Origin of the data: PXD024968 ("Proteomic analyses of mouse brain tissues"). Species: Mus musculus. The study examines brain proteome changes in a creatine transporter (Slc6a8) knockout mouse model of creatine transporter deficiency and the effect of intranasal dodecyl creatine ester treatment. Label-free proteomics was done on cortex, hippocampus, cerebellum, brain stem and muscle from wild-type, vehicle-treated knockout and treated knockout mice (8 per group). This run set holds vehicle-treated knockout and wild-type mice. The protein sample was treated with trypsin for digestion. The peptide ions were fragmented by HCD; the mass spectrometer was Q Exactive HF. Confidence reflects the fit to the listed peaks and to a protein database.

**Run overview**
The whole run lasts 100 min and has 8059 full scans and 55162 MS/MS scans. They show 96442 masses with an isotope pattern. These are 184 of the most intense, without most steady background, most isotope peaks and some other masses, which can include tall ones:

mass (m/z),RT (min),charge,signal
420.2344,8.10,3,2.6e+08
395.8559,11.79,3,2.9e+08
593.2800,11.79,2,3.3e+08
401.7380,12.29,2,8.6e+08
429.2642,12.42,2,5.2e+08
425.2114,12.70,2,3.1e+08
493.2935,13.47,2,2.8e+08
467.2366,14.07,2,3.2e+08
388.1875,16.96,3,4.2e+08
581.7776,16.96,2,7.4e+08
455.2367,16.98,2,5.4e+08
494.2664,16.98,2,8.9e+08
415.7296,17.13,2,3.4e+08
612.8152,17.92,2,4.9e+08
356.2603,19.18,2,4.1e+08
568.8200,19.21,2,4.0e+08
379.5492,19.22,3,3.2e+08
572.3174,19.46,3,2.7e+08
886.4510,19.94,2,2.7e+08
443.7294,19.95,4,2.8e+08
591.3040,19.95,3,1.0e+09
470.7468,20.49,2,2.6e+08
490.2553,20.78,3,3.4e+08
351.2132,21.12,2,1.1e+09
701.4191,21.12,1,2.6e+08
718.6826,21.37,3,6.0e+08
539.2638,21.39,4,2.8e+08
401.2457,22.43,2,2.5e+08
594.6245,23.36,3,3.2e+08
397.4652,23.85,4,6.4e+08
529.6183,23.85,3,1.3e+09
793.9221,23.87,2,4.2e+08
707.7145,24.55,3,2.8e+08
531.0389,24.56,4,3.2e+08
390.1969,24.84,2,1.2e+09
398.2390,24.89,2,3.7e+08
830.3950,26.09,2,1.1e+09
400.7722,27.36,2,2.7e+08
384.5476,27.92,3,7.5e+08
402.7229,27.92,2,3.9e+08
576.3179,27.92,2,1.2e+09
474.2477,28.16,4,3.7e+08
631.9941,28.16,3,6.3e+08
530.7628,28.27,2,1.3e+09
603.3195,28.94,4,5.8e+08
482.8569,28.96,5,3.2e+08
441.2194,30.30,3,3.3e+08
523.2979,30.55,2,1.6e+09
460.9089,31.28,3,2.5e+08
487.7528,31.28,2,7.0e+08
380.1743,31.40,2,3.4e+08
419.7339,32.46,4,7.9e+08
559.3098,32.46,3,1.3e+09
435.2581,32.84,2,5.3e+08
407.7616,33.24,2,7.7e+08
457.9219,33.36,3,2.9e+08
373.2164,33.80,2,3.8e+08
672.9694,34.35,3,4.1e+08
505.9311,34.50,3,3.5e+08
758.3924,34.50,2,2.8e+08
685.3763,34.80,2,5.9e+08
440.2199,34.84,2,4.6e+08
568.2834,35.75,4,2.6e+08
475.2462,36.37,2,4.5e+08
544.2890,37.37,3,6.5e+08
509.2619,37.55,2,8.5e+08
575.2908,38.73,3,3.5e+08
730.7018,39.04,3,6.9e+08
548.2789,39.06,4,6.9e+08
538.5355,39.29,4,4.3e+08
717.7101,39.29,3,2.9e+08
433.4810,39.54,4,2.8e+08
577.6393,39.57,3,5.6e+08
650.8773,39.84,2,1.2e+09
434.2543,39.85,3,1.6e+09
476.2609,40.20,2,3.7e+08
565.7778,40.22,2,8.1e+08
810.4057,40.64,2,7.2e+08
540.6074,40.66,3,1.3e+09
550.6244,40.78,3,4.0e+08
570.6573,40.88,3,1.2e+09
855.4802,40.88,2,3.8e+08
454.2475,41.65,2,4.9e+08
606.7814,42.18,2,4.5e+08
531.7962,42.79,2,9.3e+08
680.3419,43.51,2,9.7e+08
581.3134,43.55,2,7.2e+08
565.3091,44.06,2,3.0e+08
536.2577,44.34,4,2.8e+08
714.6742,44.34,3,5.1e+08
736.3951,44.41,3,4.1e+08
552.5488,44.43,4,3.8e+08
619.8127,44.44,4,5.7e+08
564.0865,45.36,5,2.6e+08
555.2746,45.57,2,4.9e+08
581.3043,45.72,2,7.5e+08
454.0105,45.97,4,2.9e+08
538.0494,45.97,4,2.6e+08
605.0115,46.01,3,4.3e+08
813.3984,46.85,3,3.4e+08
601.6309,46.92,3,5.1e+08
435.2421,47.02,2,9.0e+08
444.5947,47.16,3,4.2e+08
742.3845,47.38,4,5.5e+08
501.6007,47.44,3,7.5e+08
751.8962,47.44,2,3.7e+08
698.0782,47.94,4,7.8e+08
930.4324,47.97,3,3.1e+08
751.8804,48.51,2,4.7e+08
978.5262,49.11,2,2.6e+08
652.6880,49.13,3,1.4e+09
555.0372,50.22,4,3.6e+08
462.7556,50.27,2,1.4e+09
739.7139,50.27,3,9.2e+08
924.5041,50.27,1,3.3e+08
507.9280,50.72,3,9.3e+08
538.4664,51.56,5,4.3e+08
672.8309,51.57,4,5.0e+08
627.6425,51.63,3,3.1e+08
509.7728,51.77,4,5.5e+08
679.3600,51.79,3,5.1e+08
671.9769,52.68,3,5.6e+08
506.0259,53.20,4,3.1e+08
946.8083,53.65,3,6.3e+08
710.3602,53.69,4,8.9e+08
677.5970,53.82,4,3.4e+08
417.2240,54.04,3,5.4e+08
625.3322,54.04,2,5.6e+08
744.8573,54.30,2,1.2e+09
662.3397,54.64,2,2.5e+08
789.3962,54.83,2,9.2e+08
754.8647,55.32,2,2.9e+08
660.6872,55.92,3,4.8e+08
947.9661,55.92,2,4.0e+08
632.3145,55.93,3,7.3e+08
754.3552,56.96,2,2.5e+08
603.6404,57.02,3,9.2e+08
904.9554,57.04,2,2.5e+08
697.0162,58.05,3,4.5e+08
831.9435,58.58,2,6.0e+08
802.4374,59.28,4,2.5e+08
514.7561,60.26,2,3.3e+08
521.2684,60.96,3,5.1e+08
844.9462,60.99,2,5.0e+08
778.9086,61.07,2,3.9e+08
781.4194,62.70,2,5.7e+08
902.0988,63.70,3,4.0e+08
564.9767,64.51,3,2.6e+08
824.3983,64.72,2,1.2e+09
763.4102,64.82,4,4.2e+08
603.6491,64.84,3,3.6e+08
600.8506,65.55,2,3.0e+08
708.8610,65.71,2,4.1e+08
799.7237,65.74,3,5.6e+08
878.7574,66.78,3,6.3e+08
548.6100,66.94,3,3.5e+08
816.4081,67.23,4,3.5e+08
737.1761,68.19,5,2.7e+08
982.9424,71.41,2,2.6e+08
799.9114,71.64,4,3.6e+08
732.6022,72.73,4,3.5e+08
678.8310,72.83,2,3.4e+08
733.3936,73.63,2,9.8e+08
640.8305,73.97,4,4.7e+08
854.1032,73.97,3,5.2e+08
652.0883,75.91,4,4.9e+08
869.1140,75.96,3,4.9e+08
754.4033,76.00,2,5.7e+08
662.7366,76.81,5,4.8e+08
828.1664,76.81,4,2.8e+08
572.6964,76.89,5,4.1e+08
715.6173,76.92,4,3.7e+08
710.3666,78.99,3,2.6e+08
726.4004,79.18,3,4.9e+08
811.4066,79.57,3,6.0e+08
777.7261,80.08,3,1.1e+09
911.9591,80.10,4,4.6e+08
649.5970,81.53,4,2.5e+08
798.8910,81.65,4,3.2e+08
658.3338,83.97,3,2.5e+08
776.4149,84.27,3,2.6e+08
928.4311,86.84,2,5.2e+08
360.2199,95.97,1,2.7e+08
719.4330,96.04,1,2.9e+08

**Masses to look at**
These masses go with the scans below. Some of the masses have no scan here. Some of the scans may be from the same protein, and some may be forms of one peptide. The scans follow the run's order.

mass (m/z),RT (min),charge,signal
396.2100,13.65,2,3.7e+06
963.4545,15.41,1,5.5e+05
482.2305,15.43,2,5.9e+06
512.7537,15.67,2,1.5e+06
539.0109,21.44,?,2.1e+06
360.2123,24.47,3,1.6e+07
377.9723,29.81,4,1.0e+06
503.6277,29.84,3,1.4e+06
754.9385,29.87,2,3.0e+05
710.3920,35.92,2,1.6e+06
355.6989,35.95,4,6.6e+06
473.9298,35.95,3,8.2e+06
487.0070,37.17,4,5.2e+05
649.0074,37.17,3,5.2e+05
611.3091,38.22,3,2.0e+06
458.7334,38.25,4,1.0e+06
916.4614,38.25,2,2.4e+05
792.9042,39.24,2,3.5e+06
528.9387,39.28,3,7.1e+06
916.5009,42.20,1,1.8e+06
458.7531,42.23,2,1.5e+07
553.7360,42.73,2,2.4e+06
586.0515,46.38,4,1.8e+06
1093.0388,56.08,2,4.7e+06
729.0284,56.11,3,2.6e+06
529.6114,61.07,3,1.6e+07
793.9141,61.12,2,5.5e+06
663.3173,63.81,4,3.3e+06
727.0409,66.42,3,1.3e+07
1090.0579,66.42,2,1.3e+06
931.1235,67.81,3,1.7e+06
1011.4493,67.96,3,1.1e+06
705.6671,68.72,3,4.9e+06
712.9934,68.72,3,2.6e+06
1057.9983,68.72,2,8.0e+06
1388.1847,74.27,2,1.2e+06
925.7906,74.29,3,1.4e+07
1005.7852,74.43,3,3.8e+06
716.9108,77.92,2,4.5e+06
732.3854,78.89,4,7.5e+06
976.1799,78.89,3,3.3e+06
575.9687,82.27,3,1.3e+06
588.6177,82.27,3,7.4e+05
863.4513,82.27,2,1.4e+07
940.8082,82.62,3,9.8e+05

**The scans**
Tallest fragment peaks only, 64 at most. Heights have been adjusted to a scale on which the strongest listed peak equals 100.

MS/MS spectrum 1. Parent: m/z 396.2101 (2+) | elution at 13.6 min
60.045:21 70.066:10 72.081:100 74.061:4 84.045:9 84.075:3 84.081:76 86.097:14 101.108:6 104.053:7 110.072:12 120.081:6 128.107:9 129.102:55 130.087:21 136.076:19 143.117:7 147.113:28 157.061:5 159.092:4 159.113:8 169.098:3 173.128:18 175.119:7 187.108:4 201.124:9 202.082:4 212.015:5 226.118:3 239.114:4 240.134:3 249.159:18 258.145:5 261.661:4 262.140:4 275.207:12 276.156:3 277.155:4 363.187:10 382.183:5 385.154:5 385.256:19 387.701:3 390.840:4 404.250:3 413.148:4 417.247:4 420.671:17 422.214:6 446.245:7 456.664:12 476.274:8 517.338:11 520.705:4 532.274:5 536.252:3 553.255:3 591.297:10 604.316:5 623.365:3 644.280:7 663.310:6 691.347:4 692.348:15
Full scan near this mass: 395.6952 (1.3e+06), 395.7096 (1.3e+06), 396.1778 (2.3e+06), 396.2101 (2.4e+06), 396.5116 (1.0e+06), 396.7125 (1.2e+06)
Leading candidate: VTDLSEK
Confidence in the match: almost certain
Source protein: Titin (Ttn, A2ASS6)
Annotation: 60.05 [imm. S]; 72.08 [imm. V]; 74.06 [imm. T]; 84.05 [imm. E-H2O]; 84.08 [imm. K-NH3]; 86.10 [imm. L/I]; 101.11 [imm. K]; 129.10 [y1-H2O]; 130.09 [y1-NH3]; 147.11 [y1]; 173.13 [a2]; 201.12 [b2]; 258.15 [y2-H2O]; 276.16 [y2]; 363.19 [y3]; 387.70 [p-NH3++]; 476.27 [y4]; 591.30 [y5]; 692.35 [y6]

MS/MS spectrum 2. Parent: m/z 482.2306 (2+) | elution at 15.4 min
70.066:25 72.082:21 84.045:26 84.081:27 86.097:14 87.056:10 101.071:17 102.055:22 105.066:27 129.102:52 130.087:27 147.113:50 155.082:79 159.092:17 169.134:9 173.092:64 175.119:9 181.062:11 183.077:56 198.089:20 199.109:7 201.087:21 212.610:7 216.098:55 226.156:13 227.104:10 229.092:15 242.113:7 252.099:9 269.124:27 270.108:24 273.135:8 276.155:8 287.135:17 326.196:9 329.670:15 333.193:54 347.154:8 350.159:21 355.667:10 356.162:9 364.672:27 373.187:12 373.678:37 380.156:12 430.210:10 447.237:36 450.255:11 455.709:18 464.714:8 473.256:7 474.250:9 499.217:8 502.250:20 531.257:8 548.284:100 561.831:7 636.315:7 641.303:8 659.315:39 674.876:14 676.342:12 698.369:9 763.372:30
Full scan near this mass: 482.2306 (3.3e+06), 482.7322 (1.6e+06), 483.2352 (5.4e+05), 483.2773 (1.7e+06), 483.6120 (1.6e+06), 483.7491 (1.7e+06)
Leading candidate: EASQTNWK
Confidence in the match: almost certain
Source protein: Titin (Ttn, A2ASS6)
Annotation: 84.05 [imm. E-H2O]; 84.08 [imm. K-NH3]; 87.06 [imm. N]; 101.07 [imm. Q]; 102.06 [a1]; 129.10 [y1-H2O]; 130.09 [y1-NH3]; 147.11 [y1]; 159.09 [imm. W]; 173.09 [a2]; 183.08 [b2-H2O]; 198.09 [int. SQ-H2O]; 201.09 [b2]; 216.10 [int. SQ]; 269.12 [int. ASQ-H2O]; 270.11 [b3-H2O]; 287.14 [int. ASQ]; 329.67 [y5-H2O++]; 333.19 [y2]; 373.19 [y6-H2O++]; 373.68 [y6-NH3++]; 430.21 [y3-NH3]; 447.24 [y3]; 499.22 [b5-H2O]; 531.26 [y4-NH3]; 548.28 [y4]; 659.32 [y5-NH3]; 676.34 [y5]; 763.37 [y6]

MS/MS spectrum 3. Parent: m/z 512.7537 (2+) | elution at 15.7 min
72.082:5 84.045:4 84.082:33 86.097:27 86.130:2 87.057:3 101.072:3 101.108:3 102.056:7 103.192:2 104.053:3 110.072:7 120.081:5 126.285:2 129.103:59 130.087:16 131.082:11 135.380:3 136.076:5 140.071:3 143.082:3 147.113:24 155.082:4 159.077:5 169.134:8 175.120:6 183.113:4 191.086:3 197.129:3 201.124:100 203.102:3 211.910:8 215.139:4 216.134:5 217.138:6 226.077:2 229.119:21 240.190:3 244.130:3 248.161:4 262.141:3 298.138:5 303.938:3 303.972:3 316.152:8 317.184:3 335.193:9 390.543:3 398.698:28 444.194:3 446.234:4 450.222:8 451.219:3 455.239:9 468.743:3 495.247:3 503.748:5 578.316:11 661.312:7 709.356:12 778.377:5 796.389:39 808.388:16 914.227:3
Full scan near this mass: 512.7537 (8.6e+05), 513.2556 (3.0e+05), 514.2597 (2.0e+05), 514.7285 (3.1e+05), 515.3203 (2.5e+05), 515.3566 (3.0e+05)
Leading candidate: DLSMKDSTK
Confidence in the match: almost certain
Source protein: Titin (Ttn, A2ASS6)
Annotation: 84.08 [imm. K-NH3]; 86.10 [imm. L/I]; 101.11 [imm. K]; 104.05 [imm. M]; 129.10 [y1-H2O]; 130.09 [y1-NH3]; 147.11 [y1]; 201.12 [a2]; 216.13 [int. KD-CO]; 229.12 [b2]; 244.13 [int. KD]; 248.16 [y2]; 298.14 [b3-H2O]; 316.15 [b3]; 317.18 [y3-H2O]; 335.19 [y3]; 398.70 [y7++]; 446.23 [y8-H2O++]; 450.22 [y4]; 455.24 [y8++]; 503.75 [p-H2O++]; 578.32 [y5]; 709.36 [y6]; 778.38 [y7-H2O]; 796.39 [y7]

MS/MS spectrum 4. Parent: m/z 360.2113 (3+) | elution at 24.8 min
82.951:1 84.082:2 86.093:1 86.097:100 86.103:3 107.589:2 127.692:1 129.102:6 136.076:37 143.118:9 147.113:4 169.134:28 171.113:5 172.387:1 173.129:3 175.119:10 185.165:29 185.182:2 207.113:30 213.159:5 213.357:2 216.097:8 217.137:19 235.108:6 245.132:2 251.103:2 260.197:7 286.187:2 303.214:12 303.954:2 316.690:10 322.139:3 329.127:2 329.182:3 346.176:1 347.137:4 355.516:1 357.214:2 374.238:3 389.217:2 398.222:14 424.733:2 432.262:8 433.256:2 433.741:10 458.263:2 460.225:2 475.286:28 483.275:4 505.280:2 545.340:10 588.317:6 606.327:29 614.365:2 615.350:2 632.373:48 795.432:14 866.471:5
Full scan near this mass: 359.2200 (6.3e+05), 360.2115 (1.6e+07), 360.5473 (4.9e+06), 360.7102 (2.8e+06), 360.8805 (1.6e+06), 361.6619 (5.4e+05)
Leading candidate: IVAYSIEKR
Confidence in the match: highly likely
Source protein: Titin (Ttn, A2ASS6)
Annotation: 84.08 [imm. K-NH3]; 86.10 [imm. L/I]; 136.08 [imm. Y]; 143.12 [int. VA-CO]; 171.11 [int. VA]; 175.12 [y1]; 185.17 [a2]; 207.11 [int. AY-CO]; 213.16 [b2]; 235.11 [int. AY]; 251.10 [int. YS]; 286.19 [y2-NH3]; 303.21 [y2]; 316.69 [y5++]; 322.14 [int. AYS]; 389.22 [y6-H2O++]; 398.22 [y6++]; 424.73 [y7-H2O++]; 433.74 [y7++]; 458.26 [int. SIEK]; 483.28 [y8++]; 545.34 [y4]; 614.37 [y5-H2O]; 615.35 [y5-NH3]; 632.37 [y5]; 795.43 [y6]; 866.47 [y7]

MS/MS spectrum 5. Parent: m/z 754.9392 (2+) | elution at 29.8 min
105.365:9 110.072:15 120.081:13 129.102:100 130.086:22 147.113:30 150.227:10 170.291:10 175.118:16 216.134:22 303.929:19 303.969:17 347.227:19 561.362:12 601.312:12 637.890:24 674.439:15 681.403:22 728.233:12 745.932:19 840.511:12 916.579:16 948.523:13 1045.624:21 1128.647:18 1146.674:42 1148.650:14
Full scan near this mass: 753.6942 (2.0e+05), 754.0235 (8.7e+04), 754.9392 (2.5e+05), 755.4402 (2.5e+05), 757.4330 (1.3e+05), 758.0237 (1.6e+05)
Leading candidate: FSKTENKITLSIK
Confidence in the match: almost certain
Source protein: Titin (Ttn, A2ASS6)
Annotation: 120.08 [imm. F]; 129.10 [y1-H2O]; 130.09 [y1-NH3]; 147.11 [y1]; 216.13 [int. SK]; 347.23 [y3]; 561.36 [y5]; 637.89 [y11++]; 674.44 [y6]; 681.40 [y12++]; 745.93 [p-H2O++]; 916.58 [y8]; 948.52 [b8]; 1045.62 [y9]; 1128.65 [y10-H2O]; 1146.67 [y10]

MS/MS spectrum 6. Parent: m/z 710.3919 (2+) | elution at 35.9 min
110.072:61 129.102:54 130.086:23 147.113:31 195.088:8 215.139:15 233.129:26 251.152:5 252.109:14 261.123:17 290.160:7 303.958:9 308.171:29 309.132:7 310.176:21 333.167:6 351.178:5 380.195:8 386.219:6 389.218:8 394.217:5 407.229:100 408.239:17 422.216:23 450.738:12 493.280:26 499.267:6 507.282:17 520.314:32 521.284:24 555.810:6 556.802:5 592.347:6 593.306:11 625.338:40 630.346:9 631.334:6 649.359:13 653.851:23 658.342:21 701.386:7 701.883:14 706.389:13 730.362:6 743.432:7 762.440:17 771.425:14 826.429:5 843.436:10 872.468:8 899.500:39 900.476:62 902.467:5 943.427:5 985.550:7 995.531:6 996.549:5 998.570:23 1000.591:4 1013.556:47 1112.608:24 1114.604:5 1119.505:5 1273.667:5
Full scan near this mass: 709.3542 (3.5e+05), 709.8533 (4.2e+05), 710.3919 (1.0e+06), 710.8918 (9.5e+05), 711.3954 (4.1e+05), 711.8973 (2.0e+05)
Leading candidate: IGHNVHLELPYK
Confidence in the match: almost certain
Source protein: Titin (Ttn, A2ASS6)
Annotation: 110.07 [imm. H]; 129.10 [y1-H2O]; 130.09 [y1-NH3]; 147.11 [y1]; 195.09 [int. GH]; 233.13 [int. PY-CO]; 251.15 [int. HL]; 252.11 [int. HN]; 261.12 [int. PY]; 290.16 [b3-H2O]; 308.17 [b3]; 309.13 [int. GHN]; 310.18 [y2]; 351.18 [int. HNV]; 380.20 [int. HLE]; 386.22 [b7++]; 389.22 [y3-H2O]; 394.22 [a4]; 407.23 [y3]; 422.22 [b4]; 450.74 [b8++]; 493.28 [int. HLEL]; 507.28 [b9++]; 520.31 [y4]; 521.28 [b5]; 555.81 [b10++]; 556.80 [y9++]; 625.34 [y10++]; 630.35 [a6]; 649.36 [y5]; 653.85 [y11++]; 658.34 [b6]; 701.39 [p-H2O++]; 701.88 [p-NH3++]; 743.43 [a7]; 762.44 [y6]; 771.43 [b7]; 899.50 [y7]; 900.48 [b8]; 995.53 [b9-H2O]; 998.57 [y8]; 1013.56 [b9]; 1112.61 [y9]; 1273.67 [b11]

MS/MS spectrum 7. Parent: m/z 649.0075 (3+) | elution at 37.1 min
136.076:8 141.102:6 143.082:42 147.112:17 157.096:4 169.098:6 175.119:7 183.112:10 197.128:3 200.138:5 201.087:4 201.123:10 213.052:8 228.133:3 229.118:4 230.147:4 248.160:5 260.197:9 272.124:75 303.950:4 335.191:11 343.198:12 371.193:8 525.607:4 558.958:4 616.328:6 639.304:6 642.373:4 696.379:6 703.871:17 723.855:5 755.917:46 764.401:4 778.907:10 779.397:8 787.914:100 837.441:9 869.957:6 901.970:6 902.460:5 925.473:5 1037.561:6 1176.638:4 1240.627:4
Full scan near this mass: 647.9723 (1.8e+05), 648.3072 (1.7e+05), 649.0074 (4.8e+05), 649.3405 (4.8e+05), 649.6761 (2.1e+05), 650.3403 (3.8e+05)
Against scan 3, this peptide measures about 920.51 Da heavier. The peaks in common include that scan's y1, y2 and y3.
Leading candidate: AAEVPAPIRDLSM(ox)KDSTK
Confidence in the match: highly likely
Source protein: Titin (Ttn, A2ASS6)
Annotation: 141.10 [int. PA-CO]; 143.08 [b2]; 147.11 [y1]; 169.10 [int. PA]; 183.11 [int. LS-H2O]; 197.13 [int. VP]; 201.09 [int. AE]; 201.12 [int. LS]; 229.12 [int. EV]; 230.15 [y2-H2O]; 248.16 [y2]; 272.12 [b3]; 335.19 [y3]; 343.20 [a4]; 371.19 [b4]; 703.87 [y12++]; 755.92 [y14-CH4SO++]; 778.91 [y14-H2O++]; 779.40 [y14-NH3++]; 787.91 [y14++]; 837.44 [y15++]; 901.97 [y16++]; 925.47 [y8]

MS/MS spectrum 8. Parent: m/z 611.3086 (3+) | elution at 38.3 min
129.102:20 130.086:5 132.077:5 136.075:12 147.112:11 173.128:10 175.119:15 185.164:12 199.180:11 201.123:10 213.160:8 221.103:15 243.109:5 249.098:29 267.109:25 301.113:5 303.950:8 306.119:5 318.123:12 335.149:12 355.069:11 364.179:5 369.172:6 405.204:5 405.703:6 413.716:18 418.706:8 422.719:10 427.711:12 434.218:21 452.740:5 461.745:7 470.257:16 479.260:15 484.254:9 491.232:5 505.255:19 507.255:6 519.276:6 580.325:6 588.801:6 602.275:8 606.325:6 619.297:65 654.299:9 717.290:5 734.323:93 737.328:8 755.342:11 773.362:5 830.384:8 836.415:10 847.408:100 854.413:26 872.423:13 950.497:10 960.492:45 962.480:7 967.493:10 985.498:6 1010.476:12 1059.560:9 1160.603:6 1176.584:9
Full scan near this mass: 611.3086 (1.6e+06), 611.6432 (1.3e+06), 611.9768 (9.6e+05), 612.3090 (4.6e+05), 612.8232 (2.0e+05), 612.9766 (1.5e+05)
Leading candidate: EHGGKYTVILDNAVC(cam)R
Confidence in the match: almost certain
Source protein: Titin (Ttn, A2ASS6)
Annotation: 136.08 [imm. Y]; 173.13 [int. TV-CO]; 175.12 [y1]; 185.16 [int. VI-CO]; 201.12 [int. TV]; 213.16 [int. VI]; 249.10 [b2-H2O]; 267.11 [b2]; 301.11 [int. DNA]; 306.12 [b3-H2O]; 318.12 [y2-NH3]; 335.15 [y2]; 427.71 [b8-H2O++]; 434.22 [y3]; 484.25 [b9-H2O++]; 491.23 [b5-H2O]; 505.26 [y4]; 602.28 [y5-NH3]; 619.30 [y5]; 654.30 [b6-H2O]; 717.29 [y6-NH3]; 734.32 [y6]; 755.34 [b7-H2O]; 773.36 [b7]; 830.38 [y7-NH3]; 847.41 [y7]; 854.41 [b8-H2O]; 872.42 [b8]; 960.49 [y8]; 967.49 [b9-H2O]; 1059.56 [y9]; 1160.60 [y10]

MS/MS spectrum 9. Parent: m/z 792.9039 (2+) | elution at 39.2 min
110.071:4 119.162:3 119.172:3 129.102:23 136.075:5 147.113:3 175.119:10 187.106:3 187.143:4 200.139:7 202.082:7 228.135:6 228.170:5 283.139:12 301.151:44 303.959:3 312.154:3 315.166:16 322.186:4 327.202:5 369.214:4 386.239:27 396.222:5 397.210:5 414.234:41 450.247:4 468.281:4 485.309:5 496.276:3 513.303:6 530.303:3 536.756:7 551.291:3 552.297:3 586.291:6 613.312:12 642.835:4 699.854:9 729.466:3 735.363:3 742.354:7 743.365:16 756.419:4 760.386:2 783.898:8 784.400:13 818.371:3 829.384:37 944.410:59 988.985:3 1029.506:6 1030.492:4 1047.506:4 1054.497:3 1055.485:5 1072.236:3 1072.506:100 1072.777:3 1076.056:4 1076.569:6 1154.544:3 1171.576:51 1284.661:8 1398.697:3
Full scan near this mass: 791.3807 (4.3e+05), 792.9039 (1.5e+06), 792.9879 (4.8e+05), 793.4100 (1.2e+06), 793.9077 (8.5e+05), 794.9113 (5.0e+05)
Leading candidate: VSNLVKDSEYQFR
Confidence in the match: almost certain
Source protein: Titin (Ttn, A2ASS6)
Annotation: 136.08 [imm. Y]; 175.12 [y1]; 187.11 [b2]; 200.14 [int. NL-CO]; 202.08 [int. SN]; 228.14 [int. NL]; 228.17 [int. VK]; 283.14 [b3-H2O]; 301.15 [b3]; 315.17 [int. SNL]; 322.19 [y2]; 327.20 [int. NLV]; 386.24 [a4]; 396.22 [b4-H2O]; 397.21 [b4-NH3]; 414.23 [b4]; 450.25 [y3]; 485.31 [a5]; 496.28 [b5-NH3]; 513.30 [b5]; 536.76 [y8++]; 586.29 [y9++]; 613.31 [y4]; 642.84 [y10++]; 699.85 [y11++]; 742.35 [y5]; 743.37 [y12++]; 756.42 [b7]; 783.90 [p-H2O++]; 784.40 [p-NH3++]; 829.38 [y6]; 944.41 [y7]; 1054.50 [y8-H2O]; 1055.49 [y8-NH3]; 1072.51 [y8]; 1154.54 [y9-NH3]; 1171.58 [y9]; 1284.66 [y10]; 1398.70 [y11]

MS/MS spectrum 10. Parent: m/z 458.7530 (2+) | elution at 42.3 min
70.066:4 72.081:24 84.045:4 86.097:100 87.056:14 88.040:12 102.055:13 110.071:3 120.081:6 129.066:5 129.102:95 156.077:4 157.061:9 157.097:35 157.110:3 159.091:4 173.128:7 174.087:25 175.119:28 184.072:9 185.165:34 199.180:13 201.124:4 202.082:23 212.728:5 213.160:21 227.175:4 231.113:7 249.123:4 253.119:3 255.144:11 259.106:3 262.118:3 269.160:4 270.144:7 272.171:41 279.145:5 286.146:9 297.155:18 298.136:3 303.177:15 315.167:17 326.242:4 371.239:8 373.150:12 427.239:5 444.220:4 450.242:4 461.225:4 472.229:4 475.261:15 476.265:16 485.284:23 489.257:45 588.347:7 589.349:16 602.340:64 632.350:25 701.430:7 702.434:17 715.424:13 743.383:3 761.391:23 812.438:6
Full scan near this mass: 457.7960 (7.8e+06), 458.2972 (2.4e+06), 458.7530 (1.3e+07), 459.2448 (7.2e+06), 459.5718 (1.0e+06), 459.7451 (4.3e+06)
Leading candidate: NSILWQR
Confidence in the match: almost certain
Source protein: Titin (Ttn, A2ASS6)
Annotation: 84.05 [imm. Q-NH3]; 86.10 [imm. L/I]; 87.06 [a1]; 157.11 [y1-H2O]; 159.09 [imm. W]; 173.13 [int. SI-CO]; 174.09 [a2]; 175.12 [y1]; 184.07 [b2-H2O]; 199.18 [int. IL-CO]; 201.12 [int. SI]; 202.08 [b2]; 227.18 [int. IL]; 297.16 [b3-H2O]; 298.14 [b3-NH3]; 303.18 [y2]; 315.17 [b3]; 450.24 [p-NH3++]; 472.23 [y3-NH3]; 489.26 [y3]; 602.34 [y4]; 715.42 [y5]
Likely interfering peptide: GVEFNVPR (2+, m/z 459.25): 157.10 [b2]; 272.17 [y2]; 371.24 [y3]; 485.28 [y4]; 632.35 [y5]; 761.39 [y6]

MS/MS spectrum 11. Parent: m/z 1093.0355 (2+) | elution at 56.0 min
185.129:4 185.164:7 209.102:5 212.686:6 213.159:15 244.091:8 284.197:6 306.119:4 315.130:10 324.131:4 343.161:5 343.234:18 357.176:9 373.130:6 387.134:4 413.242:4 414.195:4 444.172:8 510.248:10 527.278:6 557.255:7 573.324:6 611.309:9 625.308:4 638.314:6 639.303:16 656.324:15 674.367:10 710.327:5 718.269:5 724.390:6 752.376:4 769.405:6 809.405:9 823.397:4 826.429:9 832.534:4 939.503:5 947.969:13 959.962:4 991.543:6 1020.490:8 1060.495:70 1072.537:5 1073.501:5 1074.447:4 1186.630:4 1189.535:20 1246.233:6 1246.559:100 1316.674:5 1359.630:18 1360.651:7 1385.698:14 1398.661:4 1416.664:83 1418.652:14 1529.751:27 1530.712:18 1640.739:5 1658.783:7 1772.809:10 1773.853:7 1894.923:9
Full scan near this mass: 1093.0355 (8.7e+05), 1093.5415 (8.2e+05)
Leading candidate: VLAENEIGIGEPC(cam)ETTEPVK
Confidence in the match: almost certain
Source protein: Titin (Ttn, A2ASS6)
Annotation: 185.13 [int. LA]; 185.16 [a2]; 213.16 [b2]; 244.09 [int. EN]; 284.20 [b3]; 315.13 [int. AEN]; 343.23 [y3]; 357.18 [int. NEI]; 387.13 [int. EPC(cam)]; 413.24 [b4]; 414.20 [int. NEIG]; 444.17 [int. AENE]; 510.25 [b5-NH3]; 527.28 [b5]; 573.32 [y5]; 638.31 [b6-H2O]; 639.30 [b6-NH3]; 656.32 [b6]; 674.37 [y6]; 718.27 [int. PC(cam)ETTE]; 752.38 [b7-NH3]; 769.41 [b7]; 809.41 [b8-NH3]; 826.43 [b8]; 939.50 [b9]; 1060.50 [y9]; 1189.54 [y10]; 1246.56 [y11]; 1359.63 [y12]; 1398.66 [y13-H2O]; 1416.66 [y13]; 1529.75 [y14]; 1658.78 [y15]; 1772.81 [y16]

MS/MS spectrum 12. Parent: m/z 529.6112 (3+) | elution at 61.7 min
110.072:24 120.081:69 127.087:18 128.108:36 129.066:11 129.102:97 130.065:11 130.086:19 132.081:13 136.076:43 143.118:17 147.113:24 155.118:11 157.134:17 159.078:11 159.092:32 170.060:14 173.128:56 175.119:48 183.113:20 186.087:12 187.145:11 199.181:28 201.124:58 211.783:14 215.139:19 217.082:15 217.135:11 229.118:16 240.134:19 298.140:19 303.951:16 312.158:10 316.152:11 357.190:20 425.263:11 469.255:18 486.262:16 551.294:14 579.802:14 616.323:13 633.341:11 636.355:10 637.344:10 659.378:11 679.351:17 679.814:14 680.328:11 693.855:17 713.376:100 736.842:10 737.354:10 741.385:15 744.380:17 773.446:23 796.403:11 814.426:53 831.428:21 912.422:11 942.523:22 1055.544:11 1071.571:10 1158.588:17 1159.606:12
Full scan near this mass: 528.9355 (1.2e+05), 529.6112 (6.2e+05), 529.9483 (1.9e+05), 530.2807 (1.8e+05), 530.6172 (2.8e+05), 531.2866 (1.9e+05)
Compared with scan 1, this peptide measures about 795.41 Da heavier. The peaks in common include scan 1's b2. Moved by the same mass: that scan's y1 to 942.52 (y7 here), y2 to 1071.57 (y8 here), y3 to 1158.59 (y9 here).
Leading candidate: VTDLSEKTPFFFR
Confidence in the match: almost certain
Source protein: Titin (Ttn, A2ASS6)
Annotation: 120.08 [imm. F]; 173.13 [a2]; 175.12 [y1]; 183.11 [b2-H2O]; 201.12 [b2]; 217.08 [int. TD]; 229.12 [int. DL]; 298.14 [b3-H2O]; 316.15 [b3]; 357.19 [y5++]; 469.26 [y3]; 486.26 [b9++]; 579.80 [y9++]; 616.32 [y4]; 636.36 [y10++]; 693.86 [y11++]; 713.38 [y5]; 744.38 [y12++]; 796.40 [y6-H2O]; 814.43 [y6]; 942.52 [y7]; 1071.57 [y8]; 1158.59 [y9]

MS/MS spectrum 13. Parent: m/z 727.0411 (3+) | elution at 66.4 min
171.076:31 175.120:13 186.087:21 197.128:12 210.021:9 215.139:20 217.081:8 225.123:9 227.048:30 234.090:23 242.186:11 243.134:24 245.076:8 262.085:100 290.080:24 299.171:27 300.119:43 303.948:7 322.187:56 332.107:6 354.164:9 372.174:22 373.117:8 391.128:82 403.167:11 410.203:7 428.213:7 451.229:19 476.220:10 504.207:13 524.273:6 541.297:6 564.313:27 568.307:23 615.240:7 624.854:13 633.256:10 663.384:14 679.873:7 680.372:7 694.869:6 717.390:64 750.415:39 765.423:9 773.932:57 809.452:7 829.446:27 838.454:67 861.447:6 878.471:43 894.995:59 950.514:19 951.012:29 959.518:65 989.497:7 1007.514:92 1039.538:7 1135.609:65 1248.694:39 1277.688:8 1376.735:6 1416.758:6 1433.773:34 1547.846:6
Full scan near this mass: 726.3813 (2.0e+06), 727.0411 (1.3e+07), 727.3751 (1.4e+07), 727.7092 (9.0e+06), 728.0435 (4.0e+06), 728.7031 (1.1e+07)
Leading candidate: TC(cam)EIEIGQLKEQSVLEFR
Confidence in the match: almost certain
Source protein: Titin (Ttn, A2ASS6)
Annotation: 175.12 [y1]; 186.09 [int. GQ]; 215.14 [int. EI-CO]; 225.12 [int. EI-H2O]; 234.09 [a2]; 242.19 [int. LK]; 243.13 [int. EI]; 262.09 [b2]; 290.08 [int. C(cam)E]; 299.17 [int. IGQ]; 322.19 [y2]; 354.16 [int. EIE-H2O]; 372.17 [int. EIE]; 373.12 [b3-H2O]; 391.13 [b3]; 403.17 [int. C(cam)EI]; 428.21 [int. EIGQ]; 451.23 [y3]; 476.22 [a4]; 504.21 [b4]; 564.31 [y4]; 568.31 [y9++]; 615.24 [b5-H2O]; 624.85 [y10++]; 633.26 [b5]; 663.38 [y5]; 679.87 [y11-H2O++]; 680.37 [y11-NH3++]; 717.39 [y12++]; 750.42 [y6]; 765.42 [y13-NH3++]; 773.93 [y13++]; 829.45 [y14-H2O++]; 838.45 [y14++]; 861.45 [y7-NH3]; 878.47 [y7]; 895.00 [y15++]; 950.51 [y16-H2O++]; 951.01 [y16-NH3++]; 959.52 [y16++]; 989.50 [y8-H2O]; 1007.51 [y8]; 1039.54 [y17++]; 1135.61 [y9]; 1248.69 [y10]; 1416.76 [y12-NH3]; 1433.77 [y12]

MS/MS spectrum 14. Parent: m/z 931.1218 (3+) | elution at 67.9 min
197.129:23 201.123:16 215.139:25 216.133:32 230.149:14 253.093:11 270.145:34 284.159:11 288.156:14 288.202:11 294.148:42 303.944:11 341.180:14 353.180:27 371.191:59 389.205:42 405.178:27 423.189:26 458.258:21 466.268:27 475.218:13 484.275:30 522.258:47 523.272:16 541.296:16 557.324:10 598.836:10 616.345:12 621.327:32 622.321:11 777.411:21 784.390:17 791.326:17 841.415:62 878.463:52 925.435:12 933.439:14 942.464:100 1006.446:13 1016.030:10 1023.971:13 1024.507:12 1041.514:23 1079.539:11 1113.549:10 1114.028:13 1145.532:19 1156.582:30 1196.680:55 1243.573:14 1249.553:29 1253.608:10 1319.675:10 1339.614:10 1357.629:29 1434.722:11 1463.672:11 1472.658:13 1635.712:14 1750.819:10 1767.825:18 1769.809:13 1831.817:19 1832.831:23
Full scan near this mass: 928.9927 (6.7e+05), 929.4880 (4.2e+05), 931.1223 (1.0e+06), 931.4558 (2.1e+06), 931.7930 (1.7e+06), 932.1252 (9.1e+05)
Leading candidate: SSITLGWSKPVYDGGSDVTGYVVEM(ox)K
Confidence in the match: almost certain
Source protein: Titin (Ttn, A2ASS6)
Annotation: 197.13 [int. PV]; 201.12 [int. SI]; 215.14 [int. IT]; 216.13 [int. SK]; 230.15 [y2-CH4SO]; 270.15 [b3-H2O]; 288.16 [b3]; 294.15 [y2]; 371.19 [b4-H2O]; 389.21 [b4]; 405.18 [y3-H2O]; 423.19 [y3]; 458.26 [y4-CH4SO]; 475.22 [int. PVYD]; 484.28 [b5-H2O]; 522.26 [y4]; 541.30 [b6-H2O]; 557.32 [y5-CH4SO]; 621.33 [y5]; 777.41 [y7-CH4SO]; 784.39 [y6]; 841.42 [y7]; 878.46 [y8-CH4SO]; 925.44 [b18++]; 942.46 [y8]; 1023.97 [y19++]; 1024.51 [y9-NH3]; 1041.51 [y9]; 1145.53 [y21++]; 1243.57 [y11]; 1319.68 [b12]; 1339.61 [y13-H2O]; 1357.63 [y13]; 1434.72 [b13]; 1472.66 [y14]; 1635.71 [y15]; 1750.82 [b17]; 1831.82 [y17]; 1832.83 [y17 isotope]

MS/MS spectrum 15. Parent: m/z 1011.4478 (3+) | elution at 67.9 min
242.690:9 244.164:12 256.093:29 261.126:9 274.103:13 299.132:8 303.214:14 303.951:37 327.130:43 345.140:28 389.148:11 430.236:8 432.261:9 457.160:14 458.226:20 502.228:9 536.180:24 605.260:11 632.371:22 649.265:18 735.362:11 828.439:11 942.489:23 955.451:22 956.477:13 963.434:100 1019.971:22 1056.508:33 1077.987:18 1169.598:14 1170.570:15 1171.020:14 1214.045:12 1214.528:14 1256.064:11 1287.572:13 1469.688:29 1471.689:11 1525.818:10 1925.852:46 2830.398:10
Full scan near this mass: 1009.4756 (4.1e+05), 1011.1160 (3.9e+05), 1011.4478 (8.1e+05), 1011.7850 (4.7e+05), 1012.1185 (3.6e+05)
Leading candidate: ADSAIM(ox)SWDIPEDDGGGEITC(cam)YSIEKR via the M+1 peak
Confidence in the match: almost certain
Source protein: Titin (Ttn, A2ASS6)
Annotation: 256.09 [b3-H2O]; 261.13 [int. IM(ox)]; 274.10 [b3]; 303.21 [y2]; 327.13 [b4-H2O]; 345.14 [b4]; 389.15 [int. SWD]; 432.26 [y3]; 457.16 [int. PEDD]; 458.23 [b5]; 502.23 [int. SWDI]; 536.18 [int. M(ox)SWD]; 605.26 [b6]; 632.37 [y5]; 735.36 [y13++]; 955.45 [y7]; 963.43 [y17++]; 1019.97 [y18++]; 1056.51 [y8]; 1169.60 [y9]; 1214.05 [y21++]; 1287.57 [y22++]; 1469.69 [y13]; 1925.85 [y17]

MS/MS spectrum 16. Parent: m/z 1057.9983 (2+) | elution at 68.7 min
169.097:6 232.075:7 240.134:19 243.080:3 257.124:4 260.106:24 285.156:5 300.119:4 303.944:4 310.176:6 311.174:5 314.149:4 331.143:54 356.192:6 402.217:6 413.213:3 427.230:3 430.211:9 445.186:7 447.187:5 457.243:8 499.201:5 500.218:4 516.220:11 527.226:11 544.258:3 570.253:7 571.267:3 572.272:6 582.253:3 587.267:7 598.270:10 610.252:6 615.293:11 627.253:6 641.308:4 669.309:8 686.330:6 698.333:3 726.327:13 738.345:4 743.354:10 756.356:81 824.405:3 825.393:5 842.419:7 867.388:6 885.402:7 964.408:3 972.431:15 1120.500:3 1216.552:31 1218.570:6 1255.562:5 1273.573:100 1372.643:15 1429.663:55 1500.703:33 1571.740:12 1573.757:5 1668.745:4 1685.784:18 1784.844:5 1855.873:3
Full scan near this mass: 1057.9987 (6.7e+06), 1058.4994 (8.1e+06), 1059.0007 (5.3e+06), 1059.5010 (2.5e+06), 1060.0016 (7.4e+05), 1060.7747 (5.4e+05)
Leading candidate: VC(cam)AVNAAGVGPFSEPSDFYK
Confidence in the match: almost certain
Source protein: Titin (Ttn, A2ASS6)
Annotation: 232.08 [int. C(cam)A]; 257.12 [int. NAA]; 260.11 [b2]; 285.16 [int. AVN]; 300.12 [int. PSD]; 310.18 [y2]; 311.17 [int. GVGP]; 331.14 [b3]; 356.19 [int. AVNA]; 402.22 [a4]; 430.21 [b4]; 445.19 [int. C(cam)AVN]; 447.19 [int. PSDF]; 457.24 [y3]; 527.23 [b5-NH3]; 544.26 [b5]; 572.27 [y4]; 598.27 [b6-NH3]; 610.25 [int. PSDFY]; 615.29 [b6]; 669.31 [b7-NH3]; 686.33 [b7]; 726.33 [b8-NH3]; 738.35 [y6-H2O]; 743.35 [b8]; 756.36 [y6]; 824.41 [b9-H2O]; 825.39 [b9-NH3]; 842.42 [b9]; 867.39 [y7-H2O]; 885.40 [y7]; 972.43 [y8]; 1216.55 [y10]; 1255.56 [y11-H2O]; 1273.57 [y11]; 1372.64 [y12]; 1429.66 [y13]; 1500.70 [y14]; 1571.74 [y15]; 1668.75 [y16-NH3]; 1685.78 [y16]; 1784.84 [y17]; 1855.87 [y18]

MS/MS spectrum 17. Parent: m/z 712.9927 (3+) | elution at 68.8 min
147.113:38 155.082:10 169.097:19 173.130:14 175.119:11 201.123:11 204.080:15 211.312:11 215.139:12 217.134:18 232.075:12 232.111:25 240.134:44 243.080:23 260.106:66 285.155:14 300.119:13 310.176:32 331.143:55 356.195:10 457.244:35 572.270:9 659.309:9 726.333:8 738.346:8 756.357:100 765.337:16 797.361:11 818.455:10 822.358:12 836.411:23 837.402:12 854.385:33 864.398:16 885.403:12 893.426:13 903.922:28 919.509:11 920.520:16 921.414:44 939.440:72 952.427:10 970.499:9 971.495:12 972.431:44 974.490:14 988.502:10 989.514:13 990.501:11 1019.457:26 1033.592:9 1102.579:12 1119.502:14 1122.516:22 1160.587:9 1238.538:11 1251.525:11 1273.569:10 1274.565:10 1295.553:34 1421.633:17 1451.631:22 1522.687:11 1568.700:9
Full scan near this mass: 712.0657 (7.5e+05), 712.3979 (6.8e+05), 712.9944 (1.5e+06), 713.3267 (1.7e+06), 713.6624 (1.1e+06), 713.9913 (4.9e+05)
Leading candidate: no peptide assigned

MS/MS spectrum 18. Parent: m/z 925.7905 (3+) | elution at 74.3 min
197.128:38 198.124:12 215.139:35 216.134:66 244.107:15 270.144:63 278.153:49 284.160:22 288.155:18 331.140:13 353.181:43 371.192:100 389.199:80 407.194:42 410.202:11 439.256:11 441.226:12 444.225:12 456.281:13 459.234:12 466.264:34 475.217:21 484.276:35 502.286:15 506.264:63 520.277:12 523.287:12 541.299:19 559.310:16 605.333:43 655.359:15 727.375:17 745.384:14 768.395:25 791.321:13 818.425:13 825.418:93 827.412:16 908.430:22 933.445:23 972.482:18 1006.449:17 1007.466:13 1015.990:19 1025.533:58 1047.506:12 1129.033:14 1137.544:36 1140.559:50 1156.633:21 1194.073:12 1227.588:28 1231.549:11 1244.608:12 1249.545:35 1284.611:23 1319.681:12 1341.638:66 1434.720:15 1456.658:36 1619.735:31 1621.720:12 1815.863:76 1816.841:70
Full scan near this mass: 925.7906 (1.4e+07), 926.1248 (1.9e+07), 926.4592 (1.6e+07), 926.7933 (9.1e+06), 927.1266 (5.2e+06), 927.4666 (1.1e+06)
Relative to scan 14, this peptide measures about 15.99 Da lighter. Recurring here: that scan's b3, b4, b12 and b13. Moved by the same mass: that scan's y2 to 278.15, y3 to 407.19, y4 to 506.26, y5 to 605.33, y6 to 768.40.
Leading candidate: SSITLGWSKPVYDGGSDVTGYVVEMK
Confidence in the match: almost certain
Source protein: Titin (Ttn, A2ASS6)
Annotation: 197.13 [int. PV]; 198.12 [int. SK-H2O]; 215.14 [int. IT]; 216.13 [int. SK]; 244.11 [int. GW]; 270.14 [b3-H2O]; 278.15 [y2]; 288.16 [b3]; 331.14 [int. GWS]; 371.19 [b4-H2O]; 389.20 [b4]; 407.19 [y3]; 444.23 [int. LGWS]; 459.23 [int. GWSK]; 475.22 [int. PVYD]; 484.28 [b5-H2O]; 502.29 [b5]; 506.26 [y4]; 520.28 [b10-H2O++]; 541.30 [b6-H2O]; 559.31 [b6]; 605.33 [y5]; 727.38 [b7-H2O]; 745.38 [b7]; 768.40 [y6]; 825.42 [y7]; 908.43 [y17++]; 972.48 [y18++]; 1007.47 [y19-NH3++]; 1015.99 [y19++]; 1025.53 [y9]; 1129.03 [y21-NH3++]; 1137.54 [y21++]; 1140.56 [y10]; 1156.63 [b11]; 1194.07 [y22++]; 1227.59 [y11]; 1244.61 [y23++]; 1284.61 [y12]; 1319.68 [b12]; 1341.64 [y13]; 1434.72 [b13]; 1456.66 [y14]; 1619.74 [y15]; 1815.86 [y17]

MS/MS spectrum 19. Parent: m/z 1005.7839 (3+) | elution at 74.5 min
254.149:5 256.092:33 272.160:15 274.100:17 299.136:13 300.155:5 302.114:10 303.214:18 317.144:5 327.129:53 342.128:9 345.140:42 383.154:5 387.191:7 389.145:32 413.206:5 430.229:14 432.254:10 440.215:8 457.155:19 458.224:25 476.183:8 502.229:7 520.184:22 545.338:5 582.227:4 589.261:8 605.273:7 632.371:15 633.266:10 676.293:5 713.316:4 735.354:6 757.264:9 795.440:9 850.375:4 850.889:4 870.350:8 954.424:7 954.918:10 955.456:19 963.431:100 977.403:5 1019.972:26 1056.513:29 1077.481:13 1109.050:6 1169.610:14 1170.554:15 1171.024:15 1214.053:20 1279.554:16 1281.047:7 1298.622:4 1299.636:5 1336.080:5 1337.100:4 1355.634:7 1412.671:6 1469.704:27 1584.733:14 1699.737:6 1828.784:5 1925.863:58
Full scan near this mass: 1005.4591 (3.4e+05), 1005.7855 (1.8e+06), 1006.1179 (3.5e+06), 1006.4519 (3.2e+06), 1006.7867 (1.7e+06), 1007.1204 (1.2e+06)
Leading candidate: ADSAIMSWDIPEDDGGGEITC(cam)YSIEKR
Confidence in the match: almost certain
Source protein: Titin (Ttn, A2ASS6)
Annotation: 254.15 [int. SAI-H2O]; 256.09 [b3-H2O]; 272.16 [int. SAI]; 274.10 [b3]; 300.16 [int. GEI]; 302.11 [int. WD]; 303.21 [y2]; 317.14 [a4]; 327.13 [b4-H2O]; 342.13 [int. PED]; 345.14 [b4]; 389.15 [int. SWD]; 430.23 [a5]; 432.25 [y3]; 440.22 [b5-H2O]; 457.16 [int. PEDD]; 458.22 [b5]; 502.23 [int. SWDI]; 520.18 [int. MSWD]; 545.34 [y4]; 589.26 [b6]; 632.37 [y5]; 676.29 [b7]; 735.35 [y13++]; 795.44 [y6]; 850.38 [y15++]; 954.42 [y17-H2O++]; 954.92 [y17-NH3++]; 955.46 [y7]; 963.43 [y17++]; 977.40 [b9]; 1019.97 [y18++]; 1056.51 [y8]; 1077.48 [y19++]; 1169.61 [y9]; 1214.05 [y21++]; 1279.55 [y22++]; 1298.62 [y10]; 1299.64 [y10 isotope]; 1336.08 [y23++]; 1412.67 [y12]; 1469.70 [y13]; 1584.73 [y14]; 1699.74 [y15]; 1828.78 [y16]; 1925.86 [y17]

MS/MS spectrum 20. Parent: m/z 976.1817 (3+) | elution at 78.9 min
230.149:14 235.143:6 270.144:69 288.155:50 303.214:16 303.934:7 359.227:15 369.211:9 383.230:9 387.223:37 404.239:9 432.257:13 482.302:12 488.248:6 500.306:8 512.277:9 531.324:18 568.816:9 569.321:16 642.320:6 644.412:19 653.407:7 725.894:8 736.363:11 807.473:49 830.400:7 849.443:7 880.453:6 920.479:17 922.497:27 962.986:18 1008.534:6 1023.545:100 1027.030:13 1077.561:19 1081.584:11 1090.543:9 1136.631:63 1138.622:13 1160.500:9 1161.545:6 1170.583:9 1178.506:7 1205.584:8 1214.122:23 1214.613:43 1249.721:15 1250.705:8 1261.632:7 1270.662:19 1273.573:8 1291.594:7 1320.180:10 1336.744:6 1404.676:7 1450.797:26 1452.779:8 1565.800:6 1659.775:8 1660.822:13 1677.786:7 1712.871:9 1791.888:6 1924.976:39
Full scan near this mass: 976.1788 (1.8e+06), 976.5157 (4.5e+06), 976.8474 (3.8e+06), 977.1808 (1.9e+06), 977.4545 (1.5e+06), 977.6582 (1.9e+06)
Leading candidate: TSVVLSWTKPDFDGGSIITDYLVERK
Confidence in the match: almost certain
Source protein: Titin (Ttn, A2ASS6)
Annotation: 230.15 [int. TK]; 270.14 [b3-H2O]; 288.16 [b3]; 303.21 [y2]; 359.23 [a4]; 369.21 [b4-H2O]; 387.22 [b4]; 404.24 [y6++]; 432.26 [y3]; 482.30 [b5-H2O]; 488.25 [int. LSWT]; 500.31 [b5]; 512.28 [y8++]; 531.32 [y4]; 568.82 [y9++]; 569.32 [b6-H2O]; 644.41 [y5]; 725.89 [y13++]; 807.47 [y6]; 830.40 [b16-H2O++]; 922.50 [y7]; 962.99 [y17++]; 1023.55 [y8]; 1027.03 [y18++]; 1077.56 [y19++]; 1081.58 [b10-H2O]; 1136.63 [y9]; 1170.58 [y20++]; 1205.58 [y21-NH3++]; 1214.12 [y21++]; 1214.61 [y21++ isotope]; 1249.72 [y10]; 1261.63 [y22-H2O++]; 1270.66 [y22++]; 1320.18 [y23++]; 1336.74 [y11]; 1450.80 [y13]; 1565.80 [y14]; 1659.78 [b16-H2O]; 1677.79 [b16]; 1712.87 [y15]; 1924.98 [y17]

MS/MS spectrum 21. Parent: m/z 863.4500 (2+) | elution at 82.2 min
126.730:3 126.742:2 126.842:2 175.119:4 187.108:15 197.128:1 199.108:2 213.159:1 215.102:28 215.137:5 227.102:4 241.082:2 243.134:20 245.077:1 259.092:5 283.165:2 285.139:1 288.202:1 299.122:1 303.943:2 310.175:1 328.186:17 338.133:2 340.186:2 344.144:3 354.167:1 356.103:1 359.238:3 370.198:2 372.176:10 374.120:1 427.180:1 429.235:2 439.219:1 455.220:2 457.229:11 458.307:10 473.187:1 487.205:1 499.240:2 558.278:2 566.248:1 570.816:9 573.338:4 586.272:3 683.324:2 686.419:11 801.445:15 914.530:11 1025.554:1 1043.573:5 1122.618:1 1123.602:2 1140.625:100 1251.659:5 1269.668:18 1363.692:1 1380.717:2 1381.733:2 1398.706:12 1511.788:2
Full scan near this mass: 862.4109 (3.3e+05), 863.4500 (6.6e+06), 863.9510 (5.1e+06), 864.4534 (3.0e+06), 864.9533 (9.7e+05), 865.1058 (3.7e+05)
Leading candidate: DVLEEPEIDLDVALR
Confidence in the match: almost certain
Source protein: Titin (Ttn, A2ASS6)
Annotation: 175.12 [y1]; 187.11 [a2]; 199.11 [int. EP-CO]; 213.16 [int. VL]; 215.10 [b2]; 215.14 [int. LE-CO]; 227.10 [int. EP]; 241.08 [int. EE-H2O]; 243.13 [int. LE]; 259.09 [int. EE]; 288.20 [y2]; 310.18 [b3-H2O]; 328.19 [b3]; 340.19 [int. PEI]; 344.14 [int. DLD]; 354.17 [int. LEE-H2O]; 359.24 [y3]; 372.18 [int. LEE]; 429.24 [a4]; 439.22 [b4-H2O]; 457.23 [b4]; 458.31 [y4]; 558.28 [a5]; 570.82 [y10++]; 573.34 [y5]; 586.27 [b5]; 683.32 [b6]; 686.42 [y6]; 801.45 [y7]; 914.53 [y8]; 1025.55 [y9-H2O]; 1043.57 [y9]; 1122.62 [y10-H2O]; 1123.60 [y10-NH3]; 1140.63 [y10]; 1251.66 [y11-H2O]; 1269.67 [y11]; 1398.71 [y12]; 1511.79 [y13]

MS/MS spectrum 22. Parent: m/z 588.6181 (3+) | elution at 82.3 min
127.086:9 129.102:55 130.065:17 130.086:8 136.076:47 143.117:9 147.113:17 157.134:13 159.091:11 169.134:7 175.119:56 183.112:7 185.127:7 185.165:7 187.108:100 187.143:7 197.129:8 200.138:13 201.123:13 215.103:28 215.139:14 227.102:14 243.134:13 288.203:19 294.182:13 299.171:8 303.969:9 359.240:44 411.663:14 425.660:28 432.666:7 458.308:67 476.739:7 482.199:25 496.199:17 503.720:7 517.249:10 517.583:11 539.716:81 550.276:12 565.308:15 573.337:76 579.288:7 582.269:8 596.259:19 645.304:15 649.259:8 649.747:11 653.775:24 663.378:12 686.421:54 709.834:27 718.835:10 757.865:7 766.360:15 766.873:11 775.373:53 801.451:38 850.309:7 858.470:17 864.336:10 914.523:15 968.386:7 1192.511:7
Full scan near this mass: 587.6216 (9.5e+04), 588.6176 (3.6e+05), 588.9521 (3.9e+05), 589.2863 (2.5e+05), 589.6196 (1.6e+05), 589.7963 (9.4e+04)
Compared with scan 21, this peptide measures about 37.95 Da heavier. Recurring here: scan 21's y1, y2, y3, y4, y5, y6, y7 and y8.
Leading candidate: DVLEEPEIDLDVALR, carrying a calcium ion in place of two protons (+37.947 Da) at an undetermined site
Confidence in the match: highly likely
Source protein: Titin (Ttn, A2ASS6)
Annotation: 157.13 [int. AL-CO]; 175.12 [y1]; 185.13 [int. AL]; 187.11 [a2]; 215.10 [b2]; 215.14 [int. LE-CO]; 227.10 [int. PE]; 243.13 [int. LE]; 288.20 [y2]; 359.24 [y3]; 458.31 [y4]; 517.25 [y13+++]; 517.58 [y13+++ isotope]; 550.28 [y14+++]; 573.34 [y5]; 645.30 [y11-H2O++]; 686.42 [y6]; 709.83 [y12-H2O++]; 718.84 [y12++]; 766.36 [y13-H2O++]; 775.37 [y13++]; 801.45 [y7]; 850.31 [b7]; 914.52 [y8]

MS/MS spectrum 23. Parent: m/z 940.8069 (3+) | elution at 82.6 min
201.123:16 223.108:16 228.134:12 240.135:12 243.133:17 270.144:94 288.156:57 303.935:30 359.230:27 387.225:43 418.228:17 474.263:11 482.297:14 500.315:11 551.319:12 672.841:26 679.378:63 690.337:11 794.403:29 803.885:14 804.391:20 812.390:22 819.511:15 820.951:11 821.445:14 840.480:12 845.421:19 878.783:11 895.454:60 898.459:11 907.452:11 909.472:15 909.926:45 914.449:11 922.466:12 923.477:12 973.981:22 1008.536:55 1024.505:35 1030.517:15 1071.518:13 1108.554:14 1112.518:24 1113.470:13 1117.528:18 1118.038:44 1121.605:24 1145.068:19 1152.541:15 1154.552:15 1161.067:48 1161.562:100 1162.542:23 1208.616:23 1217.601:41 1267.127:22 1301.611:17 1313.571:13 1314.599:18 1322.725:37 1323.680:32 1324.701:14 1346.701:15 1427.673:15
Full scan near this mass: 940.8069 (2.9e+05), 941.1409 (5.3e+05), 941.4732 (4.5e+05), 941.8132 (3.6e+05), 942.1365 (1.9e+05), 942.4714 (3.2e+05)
Against scan 20, the neutral mass is about 106.12 Da lighter. Shared peaks include that scan's b3, b4 and b5. Shifted by that mass, divided by the ion's charge: that scan's y17++ to 909.93 (y16++ here), y18++ to 973.98 (y17++ here), y19++ to 1024.51 (y18++ here), y20++ to 1117.53 (y19++ here), y21++ to 1161.07 (y20++ here).
Leading candidate: TSVVLSWTKPDFDGGSIITDYLVER with a sodium ion in place of a proton (+21.982 Da); the site is not settled
Confidence in the match: highly likely
Source protein: Titin (Ttn, A2ASS6)
Annotation: 201.12 [int. LS]; 270.14 [b3-H2O]; 288.16 [b3]; 359.23 [a4]; 387.23 [b4]; 482.30 [b5-H2O]; 500.32 [b5]; 672.84 [b12-NH3++]; 679.38 [y5]; 794.40 [y6]; 803.89 [y14++]; 804.39 [y14++ isotope]; 895.45 [y7]; 909.93 [y16++]; 973.98 [y17++]; 1008.54 [y8]; 1024.51 [y18++]; 1071.52 [b20++]; 1108.55 [y19-H2O++]; 1117.53 [y19++]; 1118.04 [y19++ isotope]; 1121.61 [y9]; 1152.54 [y20-NH3++]; 1161.07 [y20++]; 1161.56 [y20++ isotope]; 1208.62 [y21-H2O++]; 1217.60 [y21++]; 1267.13 [y22++]

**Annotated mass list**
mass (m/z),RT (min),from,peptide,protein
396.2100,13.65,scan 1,VTDLSEK,Ttn
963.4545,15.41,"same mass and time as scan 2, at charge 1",EASQTNWK,Ttn
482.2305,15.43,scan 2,EASQTNWK,Ttn
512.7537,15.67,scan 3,DLSMKDSTK,Ttn
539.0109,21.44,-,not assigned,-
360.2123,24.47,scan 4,IVAYSIEKR,Ttn
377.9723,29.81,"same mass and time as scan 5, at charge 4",FSKTENKITLSIK,Ttn
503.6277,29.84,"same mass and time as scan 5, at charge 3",FSKTENKITLSIK,Ttn
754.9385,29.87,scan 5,FSKTENKITLSIK,Ttn
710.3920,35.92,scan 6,IGHNVHLELPYK,Ttn
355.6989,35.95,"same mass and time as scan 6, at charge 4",IGHNVHLELPYK,Ttn
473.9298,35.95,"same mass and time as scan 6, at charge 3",IGHNVHLELPYK,Ttn
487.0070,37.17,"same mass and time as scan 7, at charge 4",AAEVPAPIRDLSM(ox)KDSTK,Ttn
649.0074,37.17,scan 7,AAEVPAPIRDLSM(ox)KDSTK,Ttn
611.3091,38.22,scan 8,EHGGKYTVILDNAVC(cam)R,Ttn
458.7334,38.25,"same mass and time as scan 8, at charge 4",EHGGKYTVILDNAVC(cam)R,Ttn
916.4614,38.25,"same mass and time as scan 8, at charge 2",EHGGKYTVILDNAVC(cam)R,Ttn
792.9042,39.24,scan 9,VSNLVKDSEYQFR,Ttn
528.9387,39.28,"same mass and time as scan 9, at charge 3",VSNLVKDSEYQFR,Ttn
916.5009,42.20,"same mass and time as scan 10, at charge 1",NSILWQR,Ttn
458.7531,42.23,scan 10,NSILWQR,Ttn
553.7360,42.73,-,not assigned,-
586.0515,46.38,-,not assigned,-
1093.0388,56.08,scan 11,VLAENEIGIGEPC(cam)ETTEPVK,Ttn
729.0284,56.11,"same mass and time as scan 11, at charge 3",VLAENEIGIGEPC(cam)ETTEPVK,Ttn
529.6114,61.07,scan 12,VTDLSEKTPFFFR,Ttn
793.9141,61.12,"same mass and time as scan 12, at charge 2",VTDLSEKTPFFFR,Ttn
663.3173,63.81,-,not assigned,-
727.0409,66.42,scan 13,TC(cam)EIEIGQLKEQSVLEFR,Ttn
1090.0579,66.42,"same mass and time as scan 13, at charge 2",TC(cam)EIEIGQLKEQSVLEFR,Ttn
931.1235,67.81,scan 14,SSITLGWSKPVYDGGSDVTGYVVEM(ox)K,Ttn
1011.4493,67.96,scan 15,ADSAIM(ox)SWDIPEDDGGGEITC(cam)YSIEKR via the M+1 peak,Ttn
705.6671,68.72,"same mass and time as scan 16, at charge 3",VC(cam)AVNAAGVGPFSEPSDFYK,Ttn
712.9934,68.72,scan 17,not assigned,-
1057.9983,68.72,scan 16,VC(cam)AVNAAGVGPFSEPSDFYK,Ttn
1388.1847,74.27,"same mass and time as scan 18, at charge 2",SSITLGWSKPVYDGGSDVTGYVVEMK,Ttn
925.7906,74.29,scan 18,SSITLGWSKPVYDGGSDVTGYVVEMK,Ttn
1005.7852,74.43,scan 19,ADSAIMSWDIPEDDGGGEITC(cam)YSIEKR,Ttn
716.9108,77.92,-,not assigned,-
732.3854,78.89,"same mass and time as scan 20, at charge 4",TSVVLSWTKPDFDGGSIITDYLVERK,Ttn
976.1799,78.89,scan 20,TSVVLSWTKPDFDGGSIITDYLVERK,Ttn
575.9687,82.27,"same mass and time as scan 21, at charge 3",DVLEEPEIDLDVALR,Ttn
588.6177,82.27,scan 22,DVLEEPEIDLDVALR with a calcium ion in place of two protons (+37.947 Da) (unlocalised),Ttn
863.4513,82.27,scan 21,DVLEEPEIDLDVALR,Ttn
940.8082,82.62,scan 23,TSVVLSWTKPDFDGGSIITDYLVER + a sodium ion in place of a proton (+21.982 Da) (site open),Ttn

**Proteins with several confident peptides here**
- Scans 1, 2, 3, 4, 5, 6, 7, 8, 9, 10, 11, 12, 13, 14, 15, 16, 18, 19, 20, 21, 22 and 23: 19 peptides of Titin (Ttn, A2ASS6). These scans cover residues 28929-28948, 28970-28995, 29053-29067, 29215-29291, 29306-29323, 29366-29377, 29401-29413, 29418-29433, 29460-29494, 29507-29519, 29588-29594 and 29675-29683 of its 35213 residues.